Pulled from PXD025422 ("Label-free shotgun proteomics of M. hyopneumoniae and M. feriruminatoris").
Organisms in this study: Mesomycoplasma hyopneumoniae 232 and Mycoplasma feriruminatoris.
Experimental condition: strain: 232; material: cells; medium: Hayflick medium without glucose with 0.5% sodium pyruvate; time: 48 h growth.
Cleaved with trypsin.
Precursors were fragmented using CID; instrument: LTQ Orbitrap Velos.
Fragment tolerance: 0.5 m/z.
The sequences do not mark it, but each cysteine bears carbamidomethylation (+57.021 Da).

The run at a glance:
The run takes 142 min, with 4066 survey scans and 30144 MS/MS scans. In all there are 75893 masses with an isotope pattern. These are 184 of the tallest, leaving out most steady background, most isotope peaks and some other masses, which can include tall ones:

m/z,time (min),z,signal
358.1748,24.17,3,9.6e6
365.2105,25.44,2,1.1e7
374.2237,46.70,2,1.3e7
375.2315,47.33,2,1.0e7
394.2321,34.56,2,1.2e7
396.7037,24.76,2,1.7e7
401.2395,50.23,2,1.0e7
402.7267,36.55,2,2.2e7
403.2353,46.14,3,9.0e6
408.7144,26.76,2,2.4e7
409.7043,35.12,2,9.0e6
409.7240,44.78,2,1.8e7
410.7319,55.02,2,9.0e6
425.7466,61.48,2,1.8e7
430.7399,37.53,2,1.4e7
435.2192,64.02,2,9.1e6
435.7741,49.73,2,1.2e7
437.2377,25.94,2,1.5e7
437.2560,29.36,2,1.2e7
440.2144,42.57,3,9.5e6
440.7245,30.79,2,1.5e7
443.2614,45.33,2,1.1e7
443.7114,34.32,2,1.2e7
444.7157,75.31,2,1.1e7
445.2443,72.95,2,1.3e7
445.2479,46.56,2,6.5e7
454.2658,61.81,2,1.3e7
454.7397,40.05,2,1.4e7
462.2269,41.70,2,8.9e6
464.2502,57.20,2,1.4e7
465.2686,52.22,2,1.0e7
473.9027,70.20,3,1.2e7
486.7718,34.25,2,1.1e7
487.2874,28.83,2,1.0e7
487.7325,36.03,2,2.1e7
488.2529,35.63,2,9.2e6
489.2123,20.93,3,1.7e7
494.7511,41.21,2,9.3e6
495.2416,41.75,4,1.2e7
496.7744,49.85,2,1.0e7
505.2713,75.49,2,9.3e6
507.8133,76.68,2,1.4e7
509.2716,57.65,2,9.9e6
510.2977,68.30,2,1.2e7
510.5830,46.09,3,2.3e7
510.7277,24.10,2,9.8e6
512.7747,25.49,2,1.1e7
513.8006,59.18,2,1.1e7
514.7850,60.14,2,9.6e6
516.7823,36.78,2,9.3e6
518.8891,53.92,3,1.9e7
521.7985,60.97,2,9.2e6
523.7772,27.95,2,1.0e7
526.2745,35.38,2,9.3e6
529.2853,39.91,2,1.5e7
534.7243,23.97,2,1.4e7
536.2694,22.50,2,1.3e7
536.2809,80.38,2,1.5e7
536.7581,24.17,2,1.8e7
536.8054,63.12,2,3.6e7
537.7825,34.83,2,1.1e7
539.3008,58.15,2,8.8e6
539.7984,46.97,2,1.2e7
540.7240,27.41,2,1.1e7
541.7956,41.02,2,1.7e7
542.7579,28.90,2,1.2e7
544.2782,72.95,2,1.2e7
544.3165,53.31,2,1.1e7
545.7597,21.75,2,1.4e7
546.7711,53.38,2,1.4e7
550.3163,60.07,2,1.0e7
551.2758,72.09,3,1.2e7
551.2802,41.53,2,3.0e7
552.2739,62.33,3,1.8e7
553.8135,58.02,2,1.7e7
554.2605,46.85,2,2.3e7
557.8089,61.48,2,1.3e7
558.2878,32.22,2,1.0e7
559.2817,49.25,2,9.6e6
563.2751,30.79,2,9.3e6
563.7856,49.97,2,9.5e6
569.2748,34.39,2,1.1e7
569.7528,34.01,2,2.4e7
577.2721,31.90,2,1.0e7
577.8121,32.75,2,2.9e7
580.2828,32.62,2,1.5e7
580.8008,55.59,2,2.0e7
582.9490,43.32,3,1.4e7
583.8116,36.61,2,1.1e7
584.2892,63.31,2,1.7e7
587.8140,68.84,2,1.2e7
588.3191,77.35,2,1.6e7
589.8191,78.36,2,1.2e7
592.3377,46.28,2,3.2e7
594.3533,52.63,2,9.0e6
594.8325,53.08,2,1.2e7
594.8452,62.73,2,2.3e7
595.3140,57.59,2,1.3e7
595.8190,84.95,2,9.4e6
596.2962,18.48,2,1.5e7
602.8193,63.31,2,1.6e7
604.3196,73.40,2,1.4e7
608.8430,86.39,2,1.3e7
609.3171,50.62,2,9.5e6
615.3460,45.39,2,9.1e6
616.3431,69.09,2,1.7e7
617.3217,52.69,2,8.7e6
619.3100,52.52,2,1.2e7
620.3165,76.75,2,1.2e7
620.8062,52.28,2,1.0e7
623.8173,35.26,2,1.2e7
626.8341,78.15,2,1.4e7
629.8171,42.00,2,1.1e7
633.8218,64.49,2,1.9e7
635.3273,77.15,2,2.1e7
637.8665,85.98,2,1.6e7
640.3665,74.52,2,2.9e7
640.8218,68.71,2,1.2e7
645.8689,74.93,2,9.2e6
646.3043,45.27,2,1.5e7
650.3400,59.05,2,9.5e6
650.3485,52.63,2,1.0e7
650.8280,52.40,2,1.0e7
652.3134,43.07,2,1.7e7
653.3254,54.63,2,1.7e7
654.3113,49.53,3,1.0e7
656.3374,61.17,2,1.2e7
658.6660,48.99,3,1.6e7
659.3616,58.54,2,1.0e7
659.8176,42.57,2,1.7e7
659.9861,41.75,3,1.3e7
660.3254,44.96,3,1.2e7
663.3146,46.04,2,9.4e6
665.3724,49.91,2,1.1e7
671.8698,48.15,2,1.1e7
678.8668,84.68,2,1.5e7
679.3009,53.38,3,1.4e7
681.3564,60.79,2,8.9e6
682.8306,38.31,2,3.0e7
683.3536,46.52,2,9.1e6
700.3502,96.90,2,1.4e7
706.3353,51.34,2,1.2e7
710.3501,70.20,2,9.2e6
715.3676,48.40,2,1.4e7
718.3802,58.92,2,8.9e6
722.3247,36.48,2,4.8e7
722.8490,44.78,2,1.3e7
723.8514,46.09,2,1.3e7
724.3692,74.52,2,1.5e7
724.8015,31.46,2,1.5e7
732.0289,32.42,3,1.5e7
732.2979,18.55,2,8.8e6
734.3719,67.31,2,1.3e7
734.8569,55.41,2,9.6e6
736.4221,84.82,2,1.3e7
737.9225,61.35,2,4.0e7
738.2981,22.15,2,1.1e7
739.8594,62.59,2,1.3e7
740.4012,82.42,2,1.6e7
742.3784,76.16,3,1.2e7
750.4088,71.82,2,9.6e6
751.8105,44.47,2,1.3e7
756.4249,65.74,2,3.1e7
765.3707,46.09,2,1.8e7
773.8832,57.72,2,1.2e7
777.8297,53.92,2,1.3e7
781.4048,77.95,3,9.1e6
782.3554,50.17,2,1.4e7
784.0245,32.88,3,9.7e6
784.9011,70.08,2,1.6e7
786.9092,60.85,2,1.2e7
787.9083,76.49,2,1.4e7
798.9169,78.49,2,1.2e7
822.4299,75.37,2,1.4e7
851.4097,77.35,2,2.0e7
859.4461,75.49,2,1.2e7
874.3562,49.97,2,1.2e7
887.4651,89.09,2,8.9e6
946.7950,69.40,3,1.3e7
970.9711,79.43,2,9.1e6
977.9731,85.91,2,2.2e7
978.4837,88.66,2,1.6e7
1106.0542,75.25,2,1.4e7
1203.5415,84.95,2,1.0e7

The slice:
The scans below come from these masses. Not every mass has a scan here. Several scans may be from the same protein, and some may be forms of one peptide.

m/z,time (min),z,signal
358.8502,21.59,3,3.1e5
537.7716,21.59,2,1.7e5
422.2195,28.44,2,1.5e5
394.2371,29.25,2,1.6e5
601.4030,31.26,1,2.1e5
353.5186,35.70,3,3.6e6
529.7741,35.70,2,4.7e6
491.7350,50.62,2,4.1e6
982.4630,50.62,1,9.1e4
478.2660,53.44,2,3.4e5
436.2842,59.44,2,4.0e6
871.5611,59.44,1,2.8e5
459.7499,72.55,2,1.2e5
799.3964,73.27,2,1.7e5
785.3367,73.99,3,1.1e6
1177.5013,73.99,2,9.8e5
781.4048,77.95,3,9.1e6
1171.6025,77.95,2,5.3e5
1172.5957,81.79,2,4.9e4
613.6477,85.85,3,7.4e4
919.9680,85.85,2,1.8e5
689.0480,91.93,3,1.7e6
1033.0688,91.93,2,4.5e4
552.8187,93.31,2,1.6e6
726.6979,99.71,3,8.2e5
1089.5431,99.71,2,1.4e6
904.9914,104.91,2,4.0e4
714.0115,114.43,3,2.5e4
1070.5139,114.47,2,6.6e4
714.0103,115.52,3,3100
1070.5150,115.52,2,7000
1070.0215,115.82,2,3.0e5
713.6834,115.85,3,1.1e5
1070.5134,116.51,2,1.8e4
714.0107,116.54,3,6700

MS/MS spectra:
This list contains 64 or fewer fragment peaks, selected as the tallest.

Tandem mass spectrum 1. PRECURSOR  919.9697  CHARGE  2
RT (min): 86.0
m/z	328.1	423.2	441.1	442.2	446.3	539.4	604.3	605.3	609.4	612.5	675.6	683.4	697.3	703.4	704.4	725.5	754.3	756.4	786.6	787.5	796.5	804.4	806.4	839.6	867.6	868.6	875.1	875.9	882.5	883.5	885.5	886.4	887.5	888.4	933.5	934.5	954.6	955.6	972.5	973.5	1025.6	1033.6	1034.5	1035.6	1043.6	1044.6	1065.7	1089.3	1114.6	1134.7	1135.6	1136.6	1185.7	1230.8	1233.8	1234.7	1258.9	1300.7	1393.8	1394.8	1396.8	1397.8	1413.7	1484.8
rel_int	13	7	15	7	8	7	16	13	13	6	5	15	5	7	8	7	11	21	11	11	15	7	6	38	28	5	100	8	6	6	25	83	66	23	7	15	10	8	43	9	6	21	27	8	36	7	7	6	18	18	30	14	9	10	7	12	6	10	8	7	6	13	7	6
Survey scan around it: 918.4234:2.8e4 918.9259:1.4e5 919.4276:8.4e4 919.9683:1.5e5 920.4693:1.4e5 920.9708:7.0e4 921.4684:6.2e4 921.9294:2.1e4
Candidate peptides:
  AVAIAIDAAASEFYNGQK [99%]
From: Enolase (eno, Q601S2, Mesomycoplasma hyopneumoniae)
Ions assigned:
- 446.3: y4
- 609.4: y5
- 756.4: y6
- 885.5: y7
- 972.5: y8
- 1043.6: y9
- 1114.6: y10
- 1185.7: y11
- 1300.7: y12
- 1413.7: y13
- 1484.8: y14
- 539.4: b6
- 725.5: b8
- 796.5: b9
- 867.6: b10
- 1230.8: b13
- 1393.8: b14
- 1025.6: y9-H2O
- 1396.8: y13-NH3
- 1065.7: b12-H2O
- 954.6: b11 or y8-H2O
- 973.5: y8 13C
- 1044.6: y9 13C
- 1394.8: b14 13C

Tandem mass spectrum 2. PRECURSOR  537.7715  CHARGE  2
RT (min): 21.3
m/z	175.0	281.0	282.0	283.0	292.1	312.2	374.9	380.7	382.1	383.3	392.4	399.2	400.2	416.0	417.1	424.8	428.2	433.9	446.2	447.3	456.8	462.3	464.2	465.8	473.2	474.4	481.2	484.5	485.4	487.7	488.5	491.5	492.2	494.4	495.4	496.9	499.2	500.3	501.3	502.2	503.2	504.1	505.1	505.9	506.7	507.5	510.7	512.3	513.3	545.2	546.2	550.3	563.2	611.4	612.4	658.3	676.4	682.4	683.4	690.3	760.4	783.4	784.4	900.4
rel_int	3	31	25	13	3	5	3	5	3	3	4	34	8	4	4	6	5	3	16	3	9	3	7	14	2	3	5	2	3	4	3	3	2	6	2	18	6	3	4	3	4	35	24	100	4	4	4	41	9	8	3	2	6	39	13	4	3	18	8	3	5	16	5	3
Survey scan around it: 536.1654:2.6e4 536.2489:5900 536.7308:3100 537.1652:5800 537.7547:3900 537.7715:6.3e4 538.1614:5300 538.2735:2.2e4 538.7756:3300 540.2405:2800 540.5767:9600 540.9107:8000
Candidate peptides:
  SGM(ox)TAVISHR [99%]
From: Enolase (eno, Q601S2, Mesomycoplasma hyopneumoniae)
Ions assigned:
- 175.0: y1
- 312.2: y2
- 399.2: y3
- 512.3: y4
- 611.4: y5
- 682.4: y6
- 783.4: y7
- 465.8: y8++
- 292.1: b3
- 464.2: b5
- 563.2: b6
- 676.4: b7
- 900.4: b9
- 456.8: y8-H2O++
- 446.2: b5-H2O
- 545.2: b6-H2O
- 658.3: b7-H2O
- 400.2: y3 13C
- 447.3: b5-H2O 13C
- 513.3: y4 13C
- 546.2: b6-H2O 13C
- 612.4: y5 13C
- 683.4: y6 13C
- 784.4: y7 13C

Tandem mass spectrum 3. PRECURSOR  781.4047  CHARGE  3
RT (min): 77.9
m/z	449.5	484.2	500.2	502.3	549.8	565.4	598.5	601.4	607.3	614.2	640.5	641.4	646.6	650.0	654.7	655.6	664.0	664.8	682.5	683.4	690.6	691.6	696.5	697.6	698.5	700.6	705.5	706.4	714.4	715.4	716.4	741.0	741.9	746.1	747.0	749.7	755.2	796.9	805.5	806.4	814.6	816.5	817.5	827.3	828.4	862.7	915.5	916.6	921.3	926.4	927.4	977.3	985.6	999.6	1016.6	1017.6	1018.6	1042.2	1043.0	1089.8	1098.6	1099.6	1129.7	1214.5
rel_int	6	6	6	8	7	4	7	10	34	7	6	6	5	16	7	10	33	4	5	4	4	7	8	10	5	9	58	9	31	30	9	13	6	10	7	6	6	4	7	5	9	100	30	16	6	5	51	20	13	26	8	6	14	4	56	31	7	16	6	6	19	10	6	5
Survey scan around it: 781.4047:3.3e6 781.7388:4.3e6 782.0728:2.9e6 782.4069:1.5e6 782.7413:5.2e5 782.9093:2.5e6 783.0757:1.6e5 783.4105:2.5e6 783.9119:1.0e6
Candidate peptides:
  YGNNHQIVGDDLTVTNVEILK [99%]
From: Enolase (eno, Q601S2, Mesomycoplasma hyopneumoniae)
Ions assigned:
- 502.3: y4
- 601.4: y5
- 715.4: y6
- 816.5: y7
- 915.5: y8
- 1016.6: y9
- 1129.7: y10
- 565.4: y10++
- 827.3: b7
- 926.4: b8
- 549.8: b10++
- 607.3: b11++
- 664.0: b12++
- 714.4: b13++
- 814.6: b15++
- 921.3: b17++
- 985.6: b18++
- 1042.2: b19++
- 705.5: b13-H2O++
- 1098.6: b20++ or b10
- 716.4: y6 13C
- 817.5: y7 13C
- 828.4: b7 13C
- 916.6: y8 13C
- 927.4: b8 13C
- 1017.6: y9 13C

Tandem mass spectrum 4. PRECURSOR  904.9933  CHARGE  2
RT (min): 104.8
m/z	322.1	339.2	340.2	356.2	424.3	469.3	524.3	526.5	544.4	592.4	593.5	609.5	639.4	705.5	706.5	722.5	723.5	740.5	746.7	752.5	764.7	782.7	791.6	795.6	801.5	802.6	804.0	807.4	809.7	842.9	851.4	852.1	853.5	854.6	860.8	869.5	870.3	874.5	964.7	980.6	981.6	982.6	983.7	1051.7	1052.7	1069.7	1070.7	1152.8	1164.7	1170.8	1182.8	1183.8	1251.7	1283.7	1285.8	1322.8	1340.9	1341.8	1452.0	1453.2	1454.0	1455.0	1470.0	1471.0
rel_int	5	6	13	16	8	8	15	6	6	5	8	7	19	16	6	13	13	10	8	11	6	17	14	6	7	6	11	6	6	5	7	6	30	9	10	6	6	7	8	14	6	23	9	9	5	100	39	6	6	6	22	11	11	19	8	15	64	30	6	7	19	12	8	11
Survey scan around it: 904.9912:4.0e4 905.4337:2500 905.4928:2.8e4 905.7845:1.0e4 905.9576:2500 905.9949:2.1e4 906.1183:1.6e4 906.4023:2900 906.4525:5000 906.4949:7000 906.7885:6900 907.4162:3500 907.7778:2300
Candidate peptides:
  LNQIGTLSETLDAIHLA [99%]
From: Enolase (eno, Q601S2, Mesomycoplasma hyopneumoniae)
Ions assigned:
- 340.2: y3
- 524.3: y5
- 639.4: y6
- 752.5: y7
- 853.5: y8
- 982.6: y9
- 1069.7: y10
- 1182.8: y11
- 1283.7: y12
- 1340.9: y13
- 1454.0: y14
- 791.6: y15++
- 356.2: b3
- 469.3: b4
- 740.5: b7
- 1170.8: b11
- 1285.8: b12
- 1470.0: b14
- 804.0: b15++
- 860.8: b16++
- 1164.7: y11-H2O
- 1322.8: y13-H2O
- 782.7: y15-H2O++
- 339.2: b3-NH3
- 609.5: b6-H2O
- 722.5: b7-H2O
- 723.5: b7-NH3
- 809.7: b8-H2O
- 1152.8: b11-H2O
- 854.6: y8 13C
- 983.7: y9 13C
- 1070.7: y10 13C
- 1183.8: y11 13C
- 1341.8: y13 13C
- 1455.0: y14 13C

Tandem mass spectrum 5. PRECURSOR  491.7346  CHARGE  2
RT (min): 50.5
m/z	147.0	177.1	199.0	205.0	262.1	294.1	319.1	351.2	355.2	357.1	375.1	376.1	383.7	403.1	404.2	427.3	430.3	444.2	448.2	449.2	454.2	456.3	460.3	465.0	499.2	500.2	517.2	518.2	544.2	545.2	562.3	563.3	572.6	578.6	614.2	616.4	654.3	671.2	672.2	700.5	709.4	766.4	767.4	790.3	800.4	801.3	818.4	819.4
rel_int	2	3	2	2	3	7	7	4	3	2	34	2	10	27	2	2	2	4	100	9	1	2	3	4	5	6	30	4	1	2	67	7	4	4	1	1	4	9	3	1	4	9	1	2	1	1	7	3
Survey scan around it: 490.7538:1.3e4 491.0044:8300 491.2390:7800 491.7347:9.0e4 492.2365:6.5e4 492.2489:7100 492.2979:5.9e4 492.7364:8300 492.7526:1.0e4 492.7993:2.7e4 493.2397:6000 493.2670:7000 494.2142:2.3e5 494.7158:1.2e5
Candidate peptides:
  ESGFNPGFK [99%]
From: Enolase (eno, Q601S2, Mesomycoplasma hyopneumoniae)
Ions assigned:
- 294.1: y2
- 351.2: y3
- 448.2: y4
- 562.3: y5
- 709.4: y6
- 355.2: y6++
- 766.4: y7
- 383.7: y7++
- 427.3: y8++
- 430.3: y4-H2O
- 545.2: y5-NH3
- 403.1: b4-H2O
- 517.2: b5-H2O
- 614.2: b6-H2O
- 671.2: b7-H2O
- 818.4: b8-H2O
- 404.2: b4-H2O 13C
- 449.2: y4 13C
- 563.3: y5 13C
- 767.4: y7 13C

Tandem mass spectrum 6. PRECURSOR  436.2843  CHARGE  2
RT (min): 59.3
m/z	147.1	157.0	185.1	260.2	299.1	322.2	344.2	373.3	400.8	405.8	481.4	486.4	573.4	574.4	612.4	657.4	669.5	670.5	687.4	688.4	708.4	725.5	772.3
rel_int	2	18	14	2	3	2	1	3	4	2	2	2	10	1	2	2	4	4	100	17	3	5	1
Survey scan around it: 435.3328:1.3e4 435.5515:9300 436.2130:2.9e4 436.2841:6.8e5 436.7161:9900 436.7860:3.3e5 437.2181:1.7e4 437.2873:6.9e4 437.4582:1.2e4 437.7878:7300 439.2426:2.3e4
Candidate peptides:
  AINSILIK [99%]
From: Enolase (eno, Q601S2, Mesomycoplasma hyopneumoniae)
Ions assigned:
- 147.1: y1
- 260.2: y2
- 373.3: y3
- 573.4: y5
- 687.4: y6
- 400.8: y7++
- 185.1: b2
- 299.1: b3
- 612.4: b6
- 725.5: b7
- 669.5: y6-H2O
- 670.5: y6-NH3
- 708.4: b7-NH3
- 157.0: a2
- 574.4: y5 13C
- 688.4: y6 13C

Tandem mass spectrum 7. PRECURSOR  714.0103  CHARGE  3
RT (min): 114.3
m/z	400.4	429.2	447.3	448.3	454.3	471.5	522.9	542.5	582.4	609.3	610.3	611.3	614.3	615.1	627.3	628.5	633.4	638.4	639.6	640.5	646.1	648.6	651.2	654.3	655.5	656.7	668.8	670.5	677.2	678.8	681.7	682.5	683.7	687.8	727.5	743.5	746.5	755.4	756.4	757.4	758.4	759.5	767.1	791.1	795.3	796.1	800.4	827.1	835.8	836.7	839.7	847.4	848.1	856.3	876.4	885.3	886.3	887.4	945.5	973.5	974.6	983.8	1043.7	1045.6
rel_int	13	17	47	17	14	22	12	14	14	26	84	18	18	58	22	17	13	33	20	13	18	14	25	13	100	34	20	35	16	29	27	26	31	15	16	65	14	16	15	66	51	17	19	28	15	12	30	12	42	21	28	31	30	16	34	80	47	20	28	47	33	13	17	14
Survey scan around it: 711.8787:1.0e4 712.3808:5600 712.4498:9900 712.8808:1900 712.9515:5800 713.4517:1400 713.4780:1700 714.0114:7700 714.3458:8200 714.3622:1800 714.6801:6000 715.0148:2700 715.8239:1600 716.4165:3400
Candidate peptides:
  GENAVAIAIDAAASEFYN(deam)GQK [90%]
  GENAVAIAIDAAASEFYNGQ(deam)K [5%]
From: Enolase (eno, Q601S2, Mesomycoplasma hyopneumoniae)
Ions assigned (top candidate):
- 447.3: y4
- 610.3: y5
- 757.4: y6
- 973.5: y8
- 743.5: y14++
- 835.8: y16++
- 885.3: y17++
- 655.5: b7
- 847.4: b17++
- 454.3: b5-NH3
- 638.4: b7-NH3
- 448.3: y4 13C
- 611.3: y5 13C
- 974.6: y8 13C

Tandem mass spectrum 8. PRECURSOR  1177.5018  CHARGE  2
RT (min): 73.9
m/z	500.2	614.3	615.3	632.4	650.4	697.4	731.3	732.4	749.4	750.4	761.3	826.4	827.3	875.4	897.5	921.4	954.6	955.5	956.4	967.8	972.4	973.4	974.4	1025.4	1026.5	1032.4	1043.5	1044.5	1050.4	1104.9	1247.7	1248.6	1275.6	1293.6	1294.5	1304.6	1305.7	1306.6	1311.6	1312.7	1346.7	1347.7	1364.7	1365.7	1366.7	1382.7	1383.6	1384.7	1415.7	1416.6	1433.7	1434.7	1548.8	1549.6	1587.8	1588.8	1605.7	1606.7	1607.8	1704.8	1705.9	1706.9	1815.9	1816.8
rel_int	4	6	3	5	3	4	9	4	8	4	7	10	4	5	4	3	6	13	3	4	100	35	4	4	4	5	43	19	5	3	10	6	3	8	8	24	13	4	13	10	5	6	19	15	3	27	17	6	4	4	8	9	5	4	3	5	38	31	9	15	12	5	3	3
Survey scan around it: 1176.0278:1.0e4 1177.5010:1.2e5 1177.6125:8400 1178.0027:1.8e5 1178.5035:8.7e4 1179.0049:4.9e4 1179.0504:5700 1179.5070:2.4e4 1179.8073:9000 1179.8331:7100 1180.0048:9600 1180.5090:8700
Candidate peptides:
  SGFETQVGDEGGFAPNFNSHEQ [99%]
From: Enolase (eno, Q601S2, Mesomycoplasma hyopneumoniae)
Ions assigned:
- 500.2: y4
- 614.3: y5
- 761.3: y6
- 875.4: y7
- 972.4: y8
- 1043.5: y9
- 1247.7: y11
- 1304.6: y12
- 1433.7: y13
- 1548.8: y14
- 1605.7: y15
- 1704.8: y16
- 650.4: b6
- 749.4: b7
- 921.4: b9
- 1050.4: b10
- 1311.6: b13
- 1382.7: b14
- 955.5: y8-NH3
- 1026.5: y9-NH3
- 1415.7: y13-H2O
- 1416.6: y13-NH3
- 1587.8: y15-H2O
- 632.4: b6-H2O
- 731.3: b7-H2O
- 1032.4: b10-H2O
- 1293.6: b13-H2O
- 1364.7: b14-H2O
- 615.3: y5 13C
- 750.4: b7 13C
- 956.4: y8-NH3 13C
- 973.4: y8 13C
- 1044.5: y9 13C
- 1248.6: y11 13C
- 1305.7: y12 13C
- 1312.7: b13 13C
- 1365.7: b14-H2O 13C
- 1383.6: b14 13C
- 1549.6: y14 13C
- 1606.7: y15 13C
- 1705.9: y16 13C

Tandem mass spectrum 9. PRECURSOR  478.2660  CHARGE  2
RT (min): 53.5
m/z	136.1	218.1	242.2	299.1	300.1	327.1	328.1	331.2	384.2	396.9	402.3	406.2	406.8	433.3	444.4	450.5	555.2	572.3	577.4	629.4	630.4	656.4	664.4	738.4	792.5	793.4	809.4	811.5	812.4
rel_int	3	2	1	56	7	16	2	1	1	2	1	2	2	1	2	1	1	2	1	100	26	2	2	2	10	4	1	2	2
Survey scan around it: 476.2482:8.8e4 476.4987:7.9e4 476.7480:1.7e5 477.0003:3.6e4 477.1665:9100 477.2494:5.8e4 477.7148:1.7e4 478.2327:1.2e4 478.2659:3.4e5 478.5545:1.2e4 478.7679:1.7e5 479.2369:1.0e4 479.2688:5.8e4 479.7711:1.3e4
Candidate peptides:
  YYGQLLAK [99%]
From: Enolase (eno, Q601S2, Mesomycoplasma hyopneumoniae)
Ions assigned:
- 218.1: y2
- 331.2: y3
- 444.4: y4
- 629.4: y6
- 792.5: y7
- 396.9: y7++
- 327.1: b2
- 738.4: b6
- 809.4: b7
- 299.1: a2
- 630.4: y6 13C
- 793.4: y7 13C

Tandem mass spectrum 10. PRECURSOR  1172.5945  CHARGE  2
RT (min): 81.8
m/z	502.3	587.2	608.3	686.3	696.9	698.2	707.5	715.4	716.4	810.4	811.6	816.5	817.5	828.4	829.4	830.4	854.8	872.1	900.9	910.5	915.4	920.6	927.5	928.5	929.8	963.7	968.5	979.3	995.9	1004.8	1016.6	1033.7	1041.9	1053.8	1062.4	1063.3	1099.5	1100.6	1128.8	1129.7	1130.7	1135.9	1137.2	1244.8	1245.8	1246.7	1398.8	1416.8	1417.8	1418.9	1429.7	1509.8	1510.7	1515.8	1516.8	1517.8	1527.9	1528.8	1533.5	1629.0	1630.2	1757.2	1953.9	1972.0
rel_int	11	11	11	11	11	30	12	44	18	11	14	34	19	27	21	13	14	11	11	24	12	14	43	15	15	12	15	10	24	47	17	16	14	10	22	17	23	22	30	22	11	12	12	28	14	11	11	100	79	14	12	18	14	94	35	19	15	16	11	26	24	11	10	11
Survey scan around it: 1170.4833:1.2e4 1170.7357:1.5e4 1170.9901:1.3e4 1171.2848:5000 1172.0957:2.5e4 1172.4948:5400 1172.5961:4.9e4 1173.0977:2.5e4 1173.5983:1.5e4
Candidate peptides:
  YGN(deam)N(deam)HQIVGDDLTVTNVEILK [25%]
  YGN(deam)NHQIVGDDLTVTNVEILK selected as M+1 [20%]
  YGNN(deam)HQIVGDDLTVTNVEILK selected as M+1 [15%]
  YGN(deam)NHQ(deam)IVGDDLTVTNVEILK [15%]
From: Enolase (eno, Q601S2, Mesomycoplasma hyopneumoniae), if the peptide is right
Ions assigned (top candidate):
- 502.3: y4
- 816.5: y7
- 1016.6: y9
- 1129.7: y10
- 1244.8: y11
- 1416.8: y13
- 1515.8: y14
- 1629.0: y15
- 1757.2: y16
- 829.4: b7
- 928.5: b8
- 608.3: b11++
- 1429.7: b13
- 1528.8: b14
- 1972.0: b18
- 698.2: b6-H2O
- 910.5: b8-H2O
- 968.5: b9-NH3
- 1953.9: b18-H2O
- 715.4: y6 or b13++
- 817.5: y7 13C
- 830.4: b7 13C
- 1130.7: y10 13C
- 1245.8: y11 13C
- 1417.8: y13 13C
- 1516.8: y14 13C
- 1630.2: y15 13C

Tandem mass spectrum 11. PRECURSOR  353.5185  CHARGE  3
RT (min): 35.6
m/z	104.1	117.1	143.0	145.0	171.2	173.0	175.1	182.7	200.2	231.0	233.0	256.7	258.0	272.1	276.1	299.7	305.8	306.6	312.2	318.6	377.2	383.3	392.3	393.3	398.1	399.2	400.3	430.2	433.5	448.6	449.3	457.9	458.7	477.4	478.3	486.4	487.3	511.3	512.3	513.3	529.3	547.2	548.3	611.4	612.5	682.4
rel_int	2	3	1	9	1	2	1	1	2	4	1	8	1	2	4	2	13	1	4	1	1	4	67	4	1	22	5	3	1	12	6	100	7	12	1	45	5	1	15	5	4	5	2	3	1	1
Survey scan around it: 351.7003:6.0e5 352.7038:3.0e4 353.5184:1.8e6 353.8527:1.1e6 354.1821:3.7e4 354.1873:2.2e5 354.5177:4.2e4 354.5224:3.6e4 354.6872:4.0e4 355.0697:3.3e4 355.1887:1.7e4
Against scan 2, the neutral mass is about 15.99 Da lighter. The peaks in common include that scan's y2, y3, y4, y5 and y6. Shifted by that mass, divided by the ion's charge: that scan's b3 to 276.1, b6 to 547.2, y8++ to 457.9.
Candidate peptides:
  SGMTAVISHR [99%]
From: Enolase (eno, Q601S2, Mesomycoplasma hyopneumoniae)
Ions assigned:
- 312.2: y2
- 399.2: y3
- 200.2: y3++
- 512.3: y4
- 256.7: y4++
- 611.4: y5
- 682.4: y6
- 392.3: y7++
- 457.9: y8++
- 305.8: y8+++
- 486.4: y9++
- 145.0: b2
- 276.1: b3
- 547.2: b6
- 383.3: y7-H2O++
- 477.4: y9-H2O++
- 430.2: b5-H2O
- 529.3: b6-H2O
- 117.1: a2
- 104.1: Imm-M
- 400.3: y3 13C
- 513.3: y4 13C
- 548.3: b6 13C
- 612.5: y5 13C

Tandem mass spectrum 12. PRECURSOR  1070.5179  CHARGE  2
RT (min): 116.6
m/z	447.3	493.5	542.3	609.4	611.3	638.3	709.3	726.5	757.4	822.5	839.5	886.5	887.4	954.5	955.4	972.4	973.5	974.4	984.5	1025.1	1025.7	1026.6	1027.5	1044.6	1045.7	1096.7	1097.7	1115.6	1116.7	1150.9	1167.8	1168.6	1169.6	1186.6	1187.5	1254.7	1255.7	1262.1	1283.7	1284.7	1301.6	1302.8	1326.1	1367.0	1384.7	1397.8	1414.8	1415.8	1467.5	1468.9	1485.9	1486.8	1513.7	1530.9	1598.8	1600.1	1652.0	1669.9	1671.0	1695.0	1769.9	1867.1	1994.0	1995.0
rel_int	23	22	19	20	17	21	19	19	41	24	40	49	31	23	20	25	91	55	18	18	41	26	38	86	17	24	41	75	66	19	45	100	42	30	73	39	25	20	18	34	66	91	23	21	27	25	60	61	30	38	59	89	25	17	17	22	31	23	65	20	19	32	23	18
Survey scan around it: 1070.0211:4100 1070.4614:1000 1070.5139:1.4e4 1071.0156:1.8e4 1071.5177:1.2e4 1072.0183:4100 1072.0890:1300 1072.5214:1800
The same neutral mass as scan 7, at another charge, but 2 min later. Shared peaks include that scan's y4, y6 and y8.
Candidate peptides:
  GENAVAIAIDAAASEFYN(deam)GQK [90%]
  GENAVAIAIDAAASEFYNGQ(deam)K [5%]
From: Enolase (eno, Q601S2, Mesomycoplasma hyopneumoniae)
Ions assigned (top candidate):
- 447.3: y4
- 757.4: y6
- 886.5: y7
- 973.5: y8
- 1044.6: y9
- 1115.6: y10
- 1186.6: y11
- 1301.6: y12
- 1414.8: y13
- 1485.9: y14
- 1598.8: y15
- 1669.9: y16
- 542.3: b6
- 726.5: b8
- 839.5: b9
- 954.5: b10
- 1025.7: b11
- 1096.7: b12
- 1167.8: b13
- 1254.7: b14
- 1530.9: b16
- 1994.0: b20
- 1283.7: y12-H2O
- 1397.8: y13-NH3
- 638.3: b7-NH3
- 709.3: b8-NH3
- 822.5: b9-NH3
- 1513.7: b16-NH3
- 887.4: y7 13C
- 974.4: y8 13C
- 1026.6: b11 13C
- 1045.7: y9 13C
- 1116.7: y10 13C
- 1255.7: b14 13C
- 1415.8: y13 13C
- 1995.0: b20 13C

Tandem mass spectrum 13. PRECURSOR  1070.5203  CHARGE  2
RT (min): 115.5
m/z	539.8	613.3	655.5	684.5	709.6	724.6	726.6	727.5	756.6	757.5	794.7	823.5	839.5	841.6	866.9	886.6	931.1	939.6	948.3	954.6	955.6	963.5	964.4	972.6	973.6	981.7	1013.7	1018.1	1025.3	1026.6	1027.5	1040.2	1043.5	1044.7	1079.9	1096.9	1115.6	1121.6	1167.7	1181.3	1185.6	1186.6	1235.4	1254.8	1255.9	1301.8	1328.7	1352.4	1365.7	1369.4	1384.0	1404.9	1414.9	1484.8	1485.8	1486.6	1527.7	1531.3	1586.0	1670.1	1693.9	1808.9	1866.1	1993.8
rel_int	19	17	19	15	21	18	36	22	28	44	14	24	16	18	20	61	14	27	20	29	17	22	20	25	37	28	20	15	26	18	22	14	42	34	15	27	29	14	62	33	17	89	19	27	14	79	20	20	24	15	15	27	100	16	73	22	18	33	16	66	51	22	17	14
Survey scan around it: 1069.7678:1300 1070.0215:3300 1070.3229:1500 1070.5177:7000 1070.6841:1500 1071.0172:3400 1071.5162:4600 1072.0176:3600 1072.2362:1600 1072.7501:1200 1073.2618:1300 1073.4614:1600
The same precursor as scan 12. The peaks in common include that scan's y7, y8, y10, y11, y12, y13, y14 and y16.
Candidate peptides:
  GENAVAIAIDAAASEFYN(deam)GQK [85%]
From: Enolase (eno, Q601S2, Mesomycoplasma hyopneumoniae)
Ions assigned:
- 757.5: y6
- 886.6: y7
- 973.6: y8
- 1115.6: y10
- 1186.6: y11
- 1301.8: y12
- 1414.9: y13
- 1485.8: y14
- 1670.1: y16
- 655.5: b7
- 726.6: b8
- 839.5: b9
- 954.6: b10
- 1167.7: b13
- 1254.8: b14
- 1693.9: b17
- 1808.9: b18
- 1866.1: b19
- 1026.6: y9-H2O
- 709.6: b8-NH3
- 1255.9: b14 13C

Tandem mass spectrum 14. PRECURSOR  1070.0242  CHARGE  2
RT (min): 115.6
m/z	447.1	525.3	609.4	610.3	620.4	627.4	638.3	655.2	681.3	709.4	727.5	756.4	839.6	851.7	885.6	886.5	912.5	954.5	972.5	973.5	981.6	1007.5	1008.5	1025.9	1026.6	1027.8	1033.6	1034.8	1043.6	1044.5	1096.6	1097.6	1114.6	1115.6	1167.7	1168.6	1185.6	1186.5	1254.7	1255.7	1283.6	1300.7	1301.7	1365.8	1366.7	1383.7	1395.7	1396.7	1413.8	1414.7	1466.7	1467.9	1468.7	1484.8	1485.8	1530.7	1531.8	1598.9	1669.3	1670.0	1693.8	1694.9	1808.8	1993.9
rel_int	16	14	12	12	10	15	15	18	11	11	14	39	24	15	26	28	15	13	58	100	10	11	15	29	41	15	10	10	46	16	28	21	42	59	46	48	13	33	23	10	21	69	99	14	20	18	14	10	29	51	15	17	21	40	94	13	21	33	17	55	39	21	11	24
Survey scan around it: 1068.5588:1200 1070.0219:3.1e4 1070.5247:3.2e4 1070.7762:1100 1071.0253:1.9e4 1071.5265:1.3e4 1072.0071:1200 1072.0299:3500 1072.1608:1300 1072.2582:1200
Against scan 12, the neutral mass is about 0.99 Da lighter. Recurring here: scan 12's b9, b12, b13, b14 and b16.
Candidate peptides:
  GENAVAIAIDAAASEFYNGQK [99%]
From: Enolase (eno, Q601S2, Mesomycoplasma hyopneumoniae)
Ions assigned:
- 609.4: y5
- 756.4: y6
- 885.6: y7
- 972.5: y8
- 1043.6: y9
- 1114.6: y10
- 1185.6: y11
- 1300.7: y12
- 1413.8: y13
- 1484.8: y14
- 839.6: b9
- 1096.6: b12
- 1167.7: b13
- 1254.7: b14
- 1383.7: b15
- 1530.7: b16
- 1693.8: b17
- 1168.6: y11-NH3
- 1283.6: y12-NH3
- 1395.7: y13-H2O
- 1466.7: y14-H2O
- 1467.9: y14-NH3
- 525.3: b6-NH3
- 638.3: b7-NH3
- 709.4: b8-NH3
- 1008.5: b11-NH3
- 1365.8: b15-H2O
- 1366.7: b15-NH3
- 627.4: a7
- 954.5: b10 or y8-H2O
- 1044.5: y9 13C
- 1097.6: b12 13C
- 1255.7: b14 13C
- 1694.9: b17 13C

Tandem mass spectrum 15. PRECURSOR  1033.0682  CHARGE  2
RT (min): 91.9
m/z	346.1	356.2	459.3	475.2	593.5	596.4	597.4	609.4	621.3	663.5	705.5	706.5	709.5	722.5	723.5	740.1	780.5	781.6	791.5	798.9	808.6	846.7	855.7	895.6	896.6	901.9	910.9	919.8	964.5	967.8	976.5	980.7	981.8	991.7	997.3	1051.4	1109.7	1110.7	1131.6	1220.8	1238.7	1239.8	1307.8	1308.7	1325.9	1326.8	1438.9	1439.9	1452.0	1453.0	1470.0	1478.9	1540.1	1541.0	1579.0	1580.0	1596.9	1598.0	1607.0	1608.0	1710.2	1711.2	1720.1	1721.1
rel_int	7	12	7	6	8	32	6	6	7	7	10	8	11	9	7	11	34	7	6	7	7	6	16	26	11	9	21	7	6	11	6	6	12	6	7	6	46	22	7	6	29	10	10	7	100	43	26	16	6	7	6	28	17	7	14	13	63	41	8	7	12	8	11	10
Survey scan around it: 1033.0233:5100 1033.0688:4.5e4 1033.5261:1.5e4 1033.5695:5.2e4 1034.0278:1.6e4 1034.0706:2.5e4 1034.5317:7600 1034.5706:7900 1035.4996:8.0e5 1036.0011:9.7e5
Compared with scan 4, the neutral mass is about 256.15 Da heavier. Shared peaks include that scan's b3 and b14. Shifted by that mass: scan 4's y3 to 596.4 (y5 here), y5 to 780.5 (y7 here), y6 to 895.6 (y8 here), y8 to 1109.7 (y10 here), y9 to 1238.7 (y11 here).
Candidate peptides:
  LNQIGTLSETLDAIHLAQK [99%]
From: Enolase (eno, Q601S2, Mesomycoplasma hyopneumoniae)
Ions assigned:
- 346.1: y3
- 459.3: y4
- 596.4: y5
- 709.5: y6
- 780.5: y7
- 895.6: y8
- 1109.7: y10
- 1238.7: y11
- 1325.9: y12
- 663.5: y12++
- 1438.9: y13
- 1540.1: y14
- 1596.9: y15
- 798.9: y15++
- 1710.2: y16
- 855.7: y16++
- 919.8: y17++
- 356.2: b3
- 1470.0: b14
- 1607.0: b15
- 1720.1: b16
- 991.7: y9-NH3
- 1220.8: y11-H2O
- 1307.8: y12-H2O
- 846.7: y16-H2O++
- 967.8: y18-H2O++
- 609.4: b6-H2O
- 722.5: b7-H2O
- 1452.0: b14-H2O
- 1453.0: b14-NH3
- 1579.0: y15-H2O or a15
- 597.4: y5 13C
- 781.6: y7 13C
- 896.6: y8 13C
- 1110.7: y10 13C
- 1239.8: y11 13C
- 1326.8: y12 13C
- 1439.9: y13 13C
- 1541.0: y14 13C
- 1598.0: y15 13C
- 1608.0: b15 13C
- 1711.2: y16 13C
- 1721.1: b16 13C

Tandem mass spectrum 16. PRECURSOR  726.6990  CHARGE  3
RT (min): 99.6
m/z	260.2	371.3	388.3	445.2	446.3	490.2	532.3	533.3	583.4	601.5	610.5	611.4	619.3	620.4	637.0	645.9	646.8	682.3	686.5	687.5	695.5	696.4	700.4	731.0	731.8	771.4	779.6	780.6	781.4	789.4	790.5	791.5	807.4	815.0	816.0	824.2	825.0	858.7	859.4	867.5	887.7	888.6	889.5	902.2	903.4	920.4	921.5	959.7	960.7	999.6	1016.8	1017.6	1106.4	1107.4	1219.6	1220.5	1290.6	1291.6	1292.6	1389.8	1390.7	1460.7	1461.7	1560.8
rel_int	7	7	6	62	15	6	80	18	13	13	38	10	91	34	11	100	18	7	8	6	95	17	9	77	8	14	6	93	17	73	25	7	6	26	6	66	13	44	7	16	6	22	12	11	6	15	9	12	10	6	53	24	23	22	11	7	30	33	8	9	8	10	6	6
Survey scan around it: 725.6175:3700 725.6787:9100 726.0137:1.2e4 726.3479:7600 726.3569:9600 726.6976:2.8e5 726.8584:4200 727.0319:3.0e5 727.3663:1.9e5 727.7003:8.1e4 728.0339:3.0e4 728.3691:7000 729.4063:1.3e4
Candidate peptides:
  SGESEDTTIADLAVAVSSGQIK [99%]
From: Enolase (eno, Q601S2, Mesomycoplasma hyopneumoniae)
Ions assigned:
- 260.2: y2
- 388.3: y3
- 445.2: y4
- 532.3: y5
- 619.3: y6
- 789.4: y8
- 888.6: y9
- 959.7: y10
- 490.2: b5
- 807.4: b8
- 920.4: b9
- 1106.4: b11
- 1219.6: b12
- 610.5: b12++
- 1290.6: b13
- 645.9: b13++
- 1389.8: b14
- 695.5: b14++
- 1460.7: b15
- 731.0: b15++
- 780.6: b16++
- 824.2: b17++
- 867.5: b18++
- 1016.8: b21++
- 371.3: y3-NH3
- 700.4: y7-H2O
- 637.0: b13-H2O++
- 815.0: b17-H2O++
- 858.7: b18-H2O++
- 686.5: y14++ or b14-H2O++
- 771.4: y8-H2O or b16-H2O++
- 446.3: y4 13C
- 533.3: y5 13C
- 620.4: y6 13C
- 790.5: y8 13C
- 889.5: y9 13C
- 921.5: b9 13C
- 1220.5: b12 13C
- 1390.7: b14 13C
- 1461.7: b15 13C

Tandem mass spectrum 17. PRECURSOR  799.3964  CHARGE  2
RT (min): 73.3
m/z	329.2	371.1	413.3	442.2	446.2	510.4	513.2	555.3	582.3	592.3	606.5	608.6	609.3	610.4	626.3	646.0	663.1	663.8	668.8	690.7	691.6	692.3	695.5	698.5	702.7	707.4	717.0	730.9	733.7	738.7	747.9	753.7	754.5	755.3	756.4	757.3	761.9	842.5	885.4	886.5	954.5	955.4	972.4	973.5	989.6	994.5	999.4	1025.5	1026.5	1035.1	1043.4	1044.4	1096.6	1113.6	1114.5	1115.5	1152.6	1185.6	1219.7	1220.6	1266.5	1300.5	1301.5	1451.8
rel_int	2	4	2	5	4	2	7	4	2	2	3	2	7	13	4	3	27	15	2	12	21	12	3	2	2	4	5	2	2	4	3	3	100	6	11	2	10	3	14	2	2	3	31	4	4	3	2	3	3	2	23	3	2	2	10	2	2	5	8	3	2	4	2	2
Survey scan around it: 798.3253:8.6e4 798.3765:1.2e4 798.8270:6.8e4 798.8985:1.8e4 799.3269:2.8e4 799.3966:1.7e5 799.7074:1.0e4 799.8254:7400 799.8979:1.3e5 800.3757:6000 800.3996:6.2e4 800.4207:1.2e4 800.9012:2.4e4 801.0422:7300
Compared with scan 1, this peptide measures about 241.15 Da lighter. Recurring here: that scan's y5, y6, y7, y8, y9, y10, y11 and y12. Moved by the same mass: that scan's b9 to 555.3 (b6 here), b10 to 626.3 (b7 here), b13 to 989.6 (b10 here), b14 to 1152.6 (b11 here).
Candidate peptides:
  IAIDAAASEFYNGQK [99%]
From: Enolase (eno, Q601S2, Mesomycoplasma hyopneumoniae)
Ions assigned:
- 446.2: y4
- 609.3: y5
- 756.4: y6
- 885.4: y7
- 972.4: y8
- 1043.4: y9
- 1114.5: y10
- 1185.6: y11
- 1300.5: y12
- 707.4: y13++
- 555.3: b6
- 626.3: b7
- 842.5: b9
- 989.6: b10
- 1152.6: b11
- 1266.5: b12
- 592.3: y5-NH3
- 954.5: y8-H2O
- 955.4: y8-NH3
- 1025.5: y9-H2O
- 513.2: y9-H2O++
- 1096.6: y10-H2O
- 695.5: b8-H2O
- 757.3: y6 13C
- 886.5: y7 13C
- 973.5: y8 13C
- 1044.4: y9 13C
- 1115.5: y10 13C
- 1301.5: y12 13C

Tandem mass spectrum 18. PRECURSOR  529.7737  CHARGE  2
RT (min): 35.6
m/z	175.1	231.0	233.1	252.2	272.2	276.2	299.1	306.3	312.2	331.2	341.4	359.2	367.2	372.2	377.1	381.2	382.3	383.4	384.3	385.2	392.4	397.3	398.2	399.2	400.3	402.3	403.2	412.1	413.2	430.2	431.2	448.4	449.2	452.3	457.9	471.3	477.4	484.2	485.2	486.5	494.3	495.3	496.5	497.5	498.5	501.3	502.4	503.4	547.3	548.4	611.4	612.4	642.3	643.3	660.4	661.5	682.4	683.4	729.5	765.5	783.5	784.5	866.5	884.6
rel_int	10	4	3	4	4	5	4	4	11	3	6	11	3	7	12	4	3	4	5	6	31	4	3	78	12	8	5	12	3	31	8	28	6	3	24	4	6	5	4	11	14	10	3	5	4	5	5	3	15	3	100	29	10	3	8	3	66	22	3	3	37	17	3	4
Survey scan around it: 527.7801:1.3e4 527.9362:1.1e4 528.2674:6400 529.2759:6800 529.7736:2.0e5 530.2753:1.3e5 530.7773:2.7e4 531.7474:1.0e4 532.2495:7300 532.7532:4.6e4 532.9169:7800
Same neutral mass as scan 11, at another charge and at about the same time. Recurring here: that scan's b6, y2, y3, y5, y6, y7++, y8++ and y9++.
Candidate peptides:
  SGMTAVISHR [99%]
From: Enolase (eno, Q601S2, Mesomycoplasma hyopneumoniae)
Ions assigned:
- 175.1: y1
- 312.2: y2
- 399.2: y3
- 611.4: y5
- 682.4: y6
- 783.5: y7
- 392.4: y7++
- 457.9: y8++
- 486.5: y9++
- 276.2: b3
- 377.1: b4
- 448.4: b5
- 547.3: b6
- 660.4: b7
- 884.6: b9
- 381.2: y3-H2O
- 494.3: y4-H2O
- 765.5: y7-H2O
- 359.2: b4-H2O
- 430.2: b5-H2O
- 642.3: b7-H2O
- 729.5: b8-H2O
- 866.5: b9-H2O
- 400.3: y3 13C
- 431.2: b5-H2O 13C
- 449.2: b5 13C
- 548.4: b6 13C
- 612.4: y5 13C
- 643.3: b7-H2O 13C
- 661.5: b7 13C
- 683.4: y6 13C
- 784.5: y7 13C

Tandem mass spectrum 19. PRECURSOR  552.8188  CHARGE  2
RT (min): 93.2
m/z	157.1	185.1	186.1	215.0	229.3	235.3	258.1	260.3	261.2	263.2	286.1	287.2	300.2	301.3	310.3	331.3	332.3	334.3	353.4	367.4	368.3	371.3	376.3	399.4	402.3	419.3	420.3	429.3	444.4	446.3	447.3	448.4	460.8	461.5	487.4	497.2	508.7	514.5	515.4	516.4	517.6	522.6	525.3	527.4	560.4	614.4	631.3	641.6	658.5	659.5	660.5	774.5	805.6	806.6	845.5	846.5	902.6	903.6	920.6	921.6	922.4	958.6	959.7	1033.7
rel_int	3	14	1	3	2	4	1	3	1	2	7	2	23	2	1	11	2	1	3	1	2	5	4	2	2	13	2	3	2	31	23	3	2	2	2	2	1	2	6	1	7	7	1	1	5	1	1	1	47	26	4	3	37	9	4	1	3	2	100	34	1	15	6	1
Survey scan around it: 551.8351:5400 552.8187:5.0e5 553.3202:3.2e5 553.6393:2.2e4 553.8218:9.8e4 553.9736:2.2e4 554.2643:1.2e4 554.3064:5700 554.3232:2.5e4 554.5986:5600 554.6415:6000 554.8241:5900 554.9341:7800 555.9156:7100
Candidate peptides:
  ALDFLVDAIK [99%]
From: Enolase (eno, Q601S2, Mesomycoplasma hyopneumoniae)
Ions assigned:
- 260.3: y2
- 331.3: y3
- 446.3: y4
- 658.5: y6
- 805.6: y7
- 920.6: y8
- 460.8: y8++
- 517.6: y9++
- 185.1: b2
- 300.2: b3
- 447.3: b4
- 560.4: b5
- 659.5: b6
- 774.5: b7
- 845.5: b8
- 958.6: b9
- 902.6: y8-H2O
- 157.1: a2
- 419.3: a4
- 448.4: b4 13C
- 660.5: b6 13C
- 806.6: y7 13C
- 846.5: b8 13C
- 921.6: y8 13C
- 959.7: b9 13C

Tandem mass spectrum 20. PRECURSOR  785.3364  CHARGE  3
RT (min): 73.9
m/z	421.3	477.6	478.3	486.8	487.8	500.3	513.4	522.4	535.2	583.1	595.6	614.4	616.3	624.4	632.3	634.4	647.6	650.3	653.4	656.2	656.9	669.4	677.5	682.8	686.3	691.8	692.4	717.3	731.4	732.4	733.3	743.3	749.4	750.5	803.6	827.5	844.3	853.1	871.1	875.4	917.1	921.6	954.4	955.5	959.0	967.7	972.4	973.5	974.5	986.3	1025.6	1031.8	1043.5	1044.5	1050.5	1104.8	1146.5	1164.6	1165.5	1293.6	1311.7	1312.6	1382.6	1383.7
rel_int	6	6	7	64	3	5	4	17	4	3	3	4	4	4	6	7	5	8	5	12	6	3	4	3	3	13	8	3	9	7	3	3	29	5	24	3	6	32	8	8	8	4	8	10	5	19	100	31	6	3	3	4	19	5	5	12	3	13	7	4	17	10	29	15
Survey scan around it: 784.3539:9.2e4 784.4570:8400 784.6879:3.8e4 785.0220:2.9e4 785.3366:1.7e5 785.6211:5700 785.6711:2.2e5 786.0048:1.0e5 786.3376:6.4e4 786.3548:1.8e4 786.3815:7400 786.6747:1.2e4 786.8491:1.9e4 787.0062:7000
Same neutral mass as scan 8, in a different charge state and at about the same time. Recurring here: scan 8's b10, b13, b14, y4, y5, y7, y8 and y9.
Candidate peptides:
  SGFETQVGDEGGFAPNFNSHEQ [99%]
From: Enolase (eno, Q601S2, Mesomycoplasma hyopneumoniae)
Ions assigned:
- 500.3: y4
- 614.4: y5
- 875.4: y7
- 972.4: y8
- 486.8: y8++
- 1043.5: y9
- 624.4: y11++
- 717.3: y13++
- 803.6: y15++
- 853.1: y16++
- 917.1: y17++
- 967.7: y18++
- 421.3: b4
- 650.3: b6
- 749.4: b7
- 921.6: b9
- 1050.5: b10
- 1164.6: b12
- 1311.7: b13
- 656.2: b13++
- 1382.6: b14
- 691.8: b14++
- 871.1: b17++
- 1104.8: b21++
- 743.3: y6-H2O
- 954.4: y8-H2O
- 955.5: y8-NH3
- 632.3: b6-H2O
- 1146.5: b12-H2O
- 1293.6: b13-H2O
- 522.4: y9++ or b5
- 731.4: b7-H2O or b15-H2O++
- 750.5: b7 13C
- 973.5: y8 13C
- 1044.5: y9 13C
- 1165.5: b12 13C
- 1312.6: b13 13C
- 1383.7: b14 13C

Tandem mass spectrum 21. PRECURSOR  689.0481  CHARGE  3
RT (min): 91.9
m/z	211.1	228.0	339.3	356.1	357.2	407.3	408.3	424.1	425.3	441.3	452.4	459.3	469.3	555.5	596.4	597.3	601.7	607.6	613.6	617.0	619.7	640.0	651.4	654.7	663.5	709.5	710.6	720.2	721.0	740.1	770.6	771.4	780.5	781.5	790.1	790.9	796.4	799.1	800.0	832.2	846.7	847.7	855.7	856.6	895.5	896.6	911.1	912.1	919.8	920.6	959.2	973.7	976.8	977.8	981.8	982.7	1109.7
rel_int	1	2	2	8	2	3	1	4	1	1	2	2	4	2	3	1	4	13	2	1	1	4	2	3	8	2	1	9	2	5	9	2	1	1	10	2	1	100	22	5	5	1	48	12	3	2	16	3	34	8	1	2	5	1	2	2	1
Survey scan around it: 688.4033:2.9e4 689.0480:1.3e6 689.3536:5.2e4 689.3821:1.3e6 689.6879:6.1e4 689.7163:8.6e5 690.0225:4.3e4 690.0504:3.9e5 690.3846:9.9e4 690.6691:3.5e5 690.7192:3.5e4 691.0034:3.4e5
Same neutral mass as scan 15, at another charge and at about the same time. The peaks in common include scan 15's b3, y5, y8, y12++, y15++, y16++ and y17++.
Candidate peptides:
  LNQIGTLSETLDAIHLAQK [99%]
From: Enolase (eno, Q601S2, Mesomycoplasma hyopneumoniae)
Ions assigned:
- 596.4: y5
- 895.5: y8
- 663.5: y12++
- 720.2: y13++
- 770.6: y14++
- 799.1: y15++
- 855.7: y16++
- 919.8: y17++
- 976.8: y18++
- 356.1: b3
- 469.3: b4
- 790.1: y15-H2O++
- 607.6: y17-H2O+++
- 339.3: b3-NH3
- 357.2: b3 13C
- 597.3: y5 13C
- 896.6: y8 13C

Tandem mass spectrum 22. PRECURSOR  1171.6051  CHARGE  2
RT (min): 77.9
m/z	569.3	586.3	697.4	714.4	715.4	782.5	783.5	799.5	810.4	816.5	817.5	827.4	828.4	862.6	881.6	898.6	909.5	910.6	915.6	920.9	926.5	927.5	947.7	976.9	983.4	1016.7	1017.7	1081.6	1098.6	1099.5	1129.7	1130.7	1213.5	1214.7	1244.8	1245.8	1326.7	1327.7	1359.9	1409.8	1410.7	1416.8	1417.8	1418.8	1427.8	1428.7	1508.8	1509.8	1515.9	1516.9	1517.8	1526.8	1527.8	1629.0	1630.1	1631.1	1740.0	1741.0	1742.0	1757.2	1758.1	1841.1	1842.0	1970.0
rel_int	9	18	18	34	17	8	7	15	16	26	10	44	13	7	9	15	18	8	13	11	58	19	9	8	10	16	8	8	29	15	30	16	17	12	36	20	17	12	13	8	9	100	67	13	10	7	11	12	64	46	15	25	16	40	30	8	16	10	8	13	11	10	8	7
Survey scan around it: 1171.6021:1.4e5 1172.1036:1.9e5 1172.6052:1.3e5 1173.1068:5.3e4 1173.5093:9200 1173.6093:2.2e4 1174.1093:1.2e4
The same neutral mass as scan 3, in a different charge state and at about the same time. The peaks in common include scan 3's b7, b8, y7, y8, y9 and y10.
Candidate peptides:
  YGNNHQIVGDDLTVTNVEILK [99%]
From: Enolase (eno, Q601S2, Mesomycoplasma hyopneumoniae)
Ions assigned:
- 816.5: y7
- 915.6: y8
- 1016.7: y9
- 1129.7: y10
- 1244.8: y11
- 1359.9: y12
- 1416.8: y13
- 1515.9: y14
- 1629.0: y15
- 947.7: y17++
- 586.3: b5
- 714.4: b6
- 827.4: b7
- 926.5: b8
- 983.4: b9
- 1098.6: b10
- 1213.5: b11
- 1326.7: b12
- 1427.8: b13
- 1526.8: b14
- 1841.1: b17
- 1970.0: b18
- 1740.0: y16-NH3
- 569.3: b5-NH3
- 810.4: b7-NH3
- 909.5: b8-NH3
- 1081.6: b10-NH3
- 1410.7: b13-NH3
- 1508.8: b14-H2O
- 1509.8: b14-NH3
- 862.6: b16-H2O++
- 697.4: b6-NH3 or y6-H2O
- 799.5: y7-NH3 or a7
- 898.6: a8 or y8-NH3
- 817.5: y7 13C
- 828.4: b7 13C
- 910.6: b8-NH3 13C
- 927.5: b8 13C
- 1017.7: y9 13C
- 1099.5: b10 13C
- 1130.7: y10 13C
- 1214.7: b11 13C
- 1245.8: y11 13C
- 1327.7: b12 13C
- 1417.8: y13 13C
- 1428.7: b13 13C
- 1516.9: y14 13C
- 1527.8: b14 13C
- 1630.1: y15 13C
- 1741.0: y16-NH3 13C
- 1842.0: b17 13C

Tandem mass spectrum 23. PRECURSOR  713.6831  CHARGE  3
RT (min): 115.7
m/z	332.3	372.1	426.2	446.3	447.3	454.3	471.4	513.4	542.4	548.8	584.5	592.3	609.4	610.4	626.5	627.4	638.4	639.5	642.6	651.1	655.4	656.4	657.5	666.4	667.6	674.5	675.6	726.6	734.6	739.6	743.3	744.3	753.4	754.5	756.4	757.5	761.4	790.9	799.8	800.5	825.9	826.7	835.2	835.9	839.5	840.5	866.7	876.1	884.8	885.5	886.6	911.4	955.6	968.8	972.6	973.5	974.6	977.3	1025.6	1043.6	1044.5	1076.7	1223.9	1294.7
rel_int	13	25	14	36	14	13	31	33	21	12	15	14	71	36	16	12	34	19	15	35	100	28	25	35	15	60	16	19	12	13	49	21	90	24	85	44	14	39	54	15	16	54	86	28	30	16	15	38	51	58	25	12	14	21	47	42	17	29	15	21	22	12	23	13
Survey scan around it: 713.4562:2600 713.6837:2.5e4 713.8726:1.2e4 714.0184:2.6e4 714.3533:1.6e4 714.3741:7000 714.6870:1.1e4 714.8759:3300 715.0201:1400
The same neutral mass as scan 14, in a different charge state and at about the same time. The peaks in common include scan 14's b9, y5, y6, y7, y8 and y9.
Candidate peptides:
  GENAVAIAIDAAASEFYNGQK [99%]
From: Enolase (eno, Q601S2, Mesomycoplasma hyopneumoniae)
Ions assigned:
- 332.3: y3
- 446.3: y4
- 609.4: y5
- 756.4: y6
- 885.5: y7
- 972.6: y8
- 1043.6: y9
- 651.1: y12++
- 743.3: y14++
- 799.8: y15++
- 835.2: y16++
- 884.8: y17++
- 977.3: y19++
- 372.1: b4
- 471.4: b5
- 542.4: b6
- 655.4: b7
- 839.5: b9
- 1025.6: b11
- 513.4: b11++
- 592.3: y5-NH3
- 454.3: b5-NH3
- 638.4: b7-NH3
- 548.8: b12++ or y10-H2O++
- 584.5: b13++ or y11-H2O++
- 447.3: y4 13C
- 610.4: y5 13C
- 656.4: b7 13C
- 757.5: y6 13C
- 840.5: b9 13C
- 886.6: y7 13C

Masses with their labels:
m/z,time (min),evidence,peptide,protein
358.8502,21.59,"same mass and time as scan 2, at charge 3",SGM(ox)TAVISHR,eno
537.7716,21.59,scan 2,SGM(ox)TAVISHR,eno
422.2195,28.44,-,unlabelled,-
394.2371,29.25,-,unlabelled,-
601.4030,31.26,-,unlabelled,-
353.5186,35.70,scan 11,SGMTAVISHR,eno
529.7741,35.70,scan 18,SGMTAVISHR,eno
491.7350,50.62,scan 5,ESGFNPGFK,eno
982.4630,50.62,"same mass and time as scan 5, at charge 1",ESGFNPGFK,eno
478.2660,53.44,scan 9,YYGQLLAK,eno
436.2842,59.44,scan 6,AINSILIK,eno
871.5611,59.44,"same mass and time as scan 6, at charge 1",AINSILIK,eno
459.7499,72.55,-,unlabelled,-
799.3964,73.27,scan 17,IAIDAAASEFYNGQK,eno
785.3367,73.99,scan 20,SGFETQVGDEGGFAPNFNSHEQ,eno
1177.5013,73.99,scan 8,SGFETQVGDEGGFAPNFNSHEQ,eno
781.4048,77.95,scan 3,YGNNHQIVGDDLTVTNVEILK,eno
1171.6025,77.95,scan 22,YGNNHQIVGDDLTVTNVEILK,eno
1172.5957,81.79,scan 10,YGN(deam)N(deam)HQIVGDDLTVTNVEILK (only a guess),"eno, if the peptide is right"
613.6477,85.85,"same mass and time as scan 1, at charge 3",AVAIAIDAAASEFYNGQK,eno
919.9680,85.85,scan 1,AVAIAIDAAASEFYNGQK,eno
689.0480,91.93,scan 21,LNQIGTLSETLDAIHLAQK,eno
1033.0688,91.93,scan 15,LNQIGTLSETLDAIHLAQK,eno
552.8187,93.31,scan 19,ALDFLVDAIK,eno
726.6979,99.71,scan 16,SGESEDTTIADLAVAVSSGQIK,eno
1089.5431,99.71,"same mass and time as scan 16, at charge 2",SGESEDTTIADLAVAVSSGQIK,eno
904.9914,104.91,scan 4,LNQIGTLSETLDAIHLA,eno
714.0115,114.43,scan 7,GENAVAIAIDAAASEFYN(deam)GQK (site uncertain),eno
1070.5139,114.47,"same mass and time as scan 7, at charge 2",GENAVAIAIDAAASEFYN(deam)GQK (site uncertain),eno
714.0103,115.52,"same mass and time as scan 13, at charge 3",GENAVAIAIDAAASEFYN(deam)GQK,eno
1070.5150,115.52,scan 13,GENAVAIAIDAAASEFYN(deam)GQK,eno
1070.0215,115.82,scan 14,GENAVAIAIDAAASEFYNGQK,eno
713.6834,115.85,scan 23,GENAVAIAIDAAASEFYNGQK,eno
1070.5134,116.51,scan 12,GENAVAIAIDAAASEFYN(deam)GQK (site uncertain),eno
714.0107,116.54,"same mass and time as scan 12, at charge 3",GENAVAIAIDAAASEFYN(deam)GQK (site uncertain),eno

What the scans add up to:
- Scans 1, 2, 3, 4, 5, 6, 7, 8, 9, 11, 12, 13, 14, 15, 16, 17, 18, 19, 20, 21, 22 and 23: 13 peptides of Enolase (eno, Q601S2, Mesomycoplasma hyopneumoniae). These scans cover residues 200-261, 293-300, 325-345 and 352-410 of its 452 residues. Scan 10 may belong here too.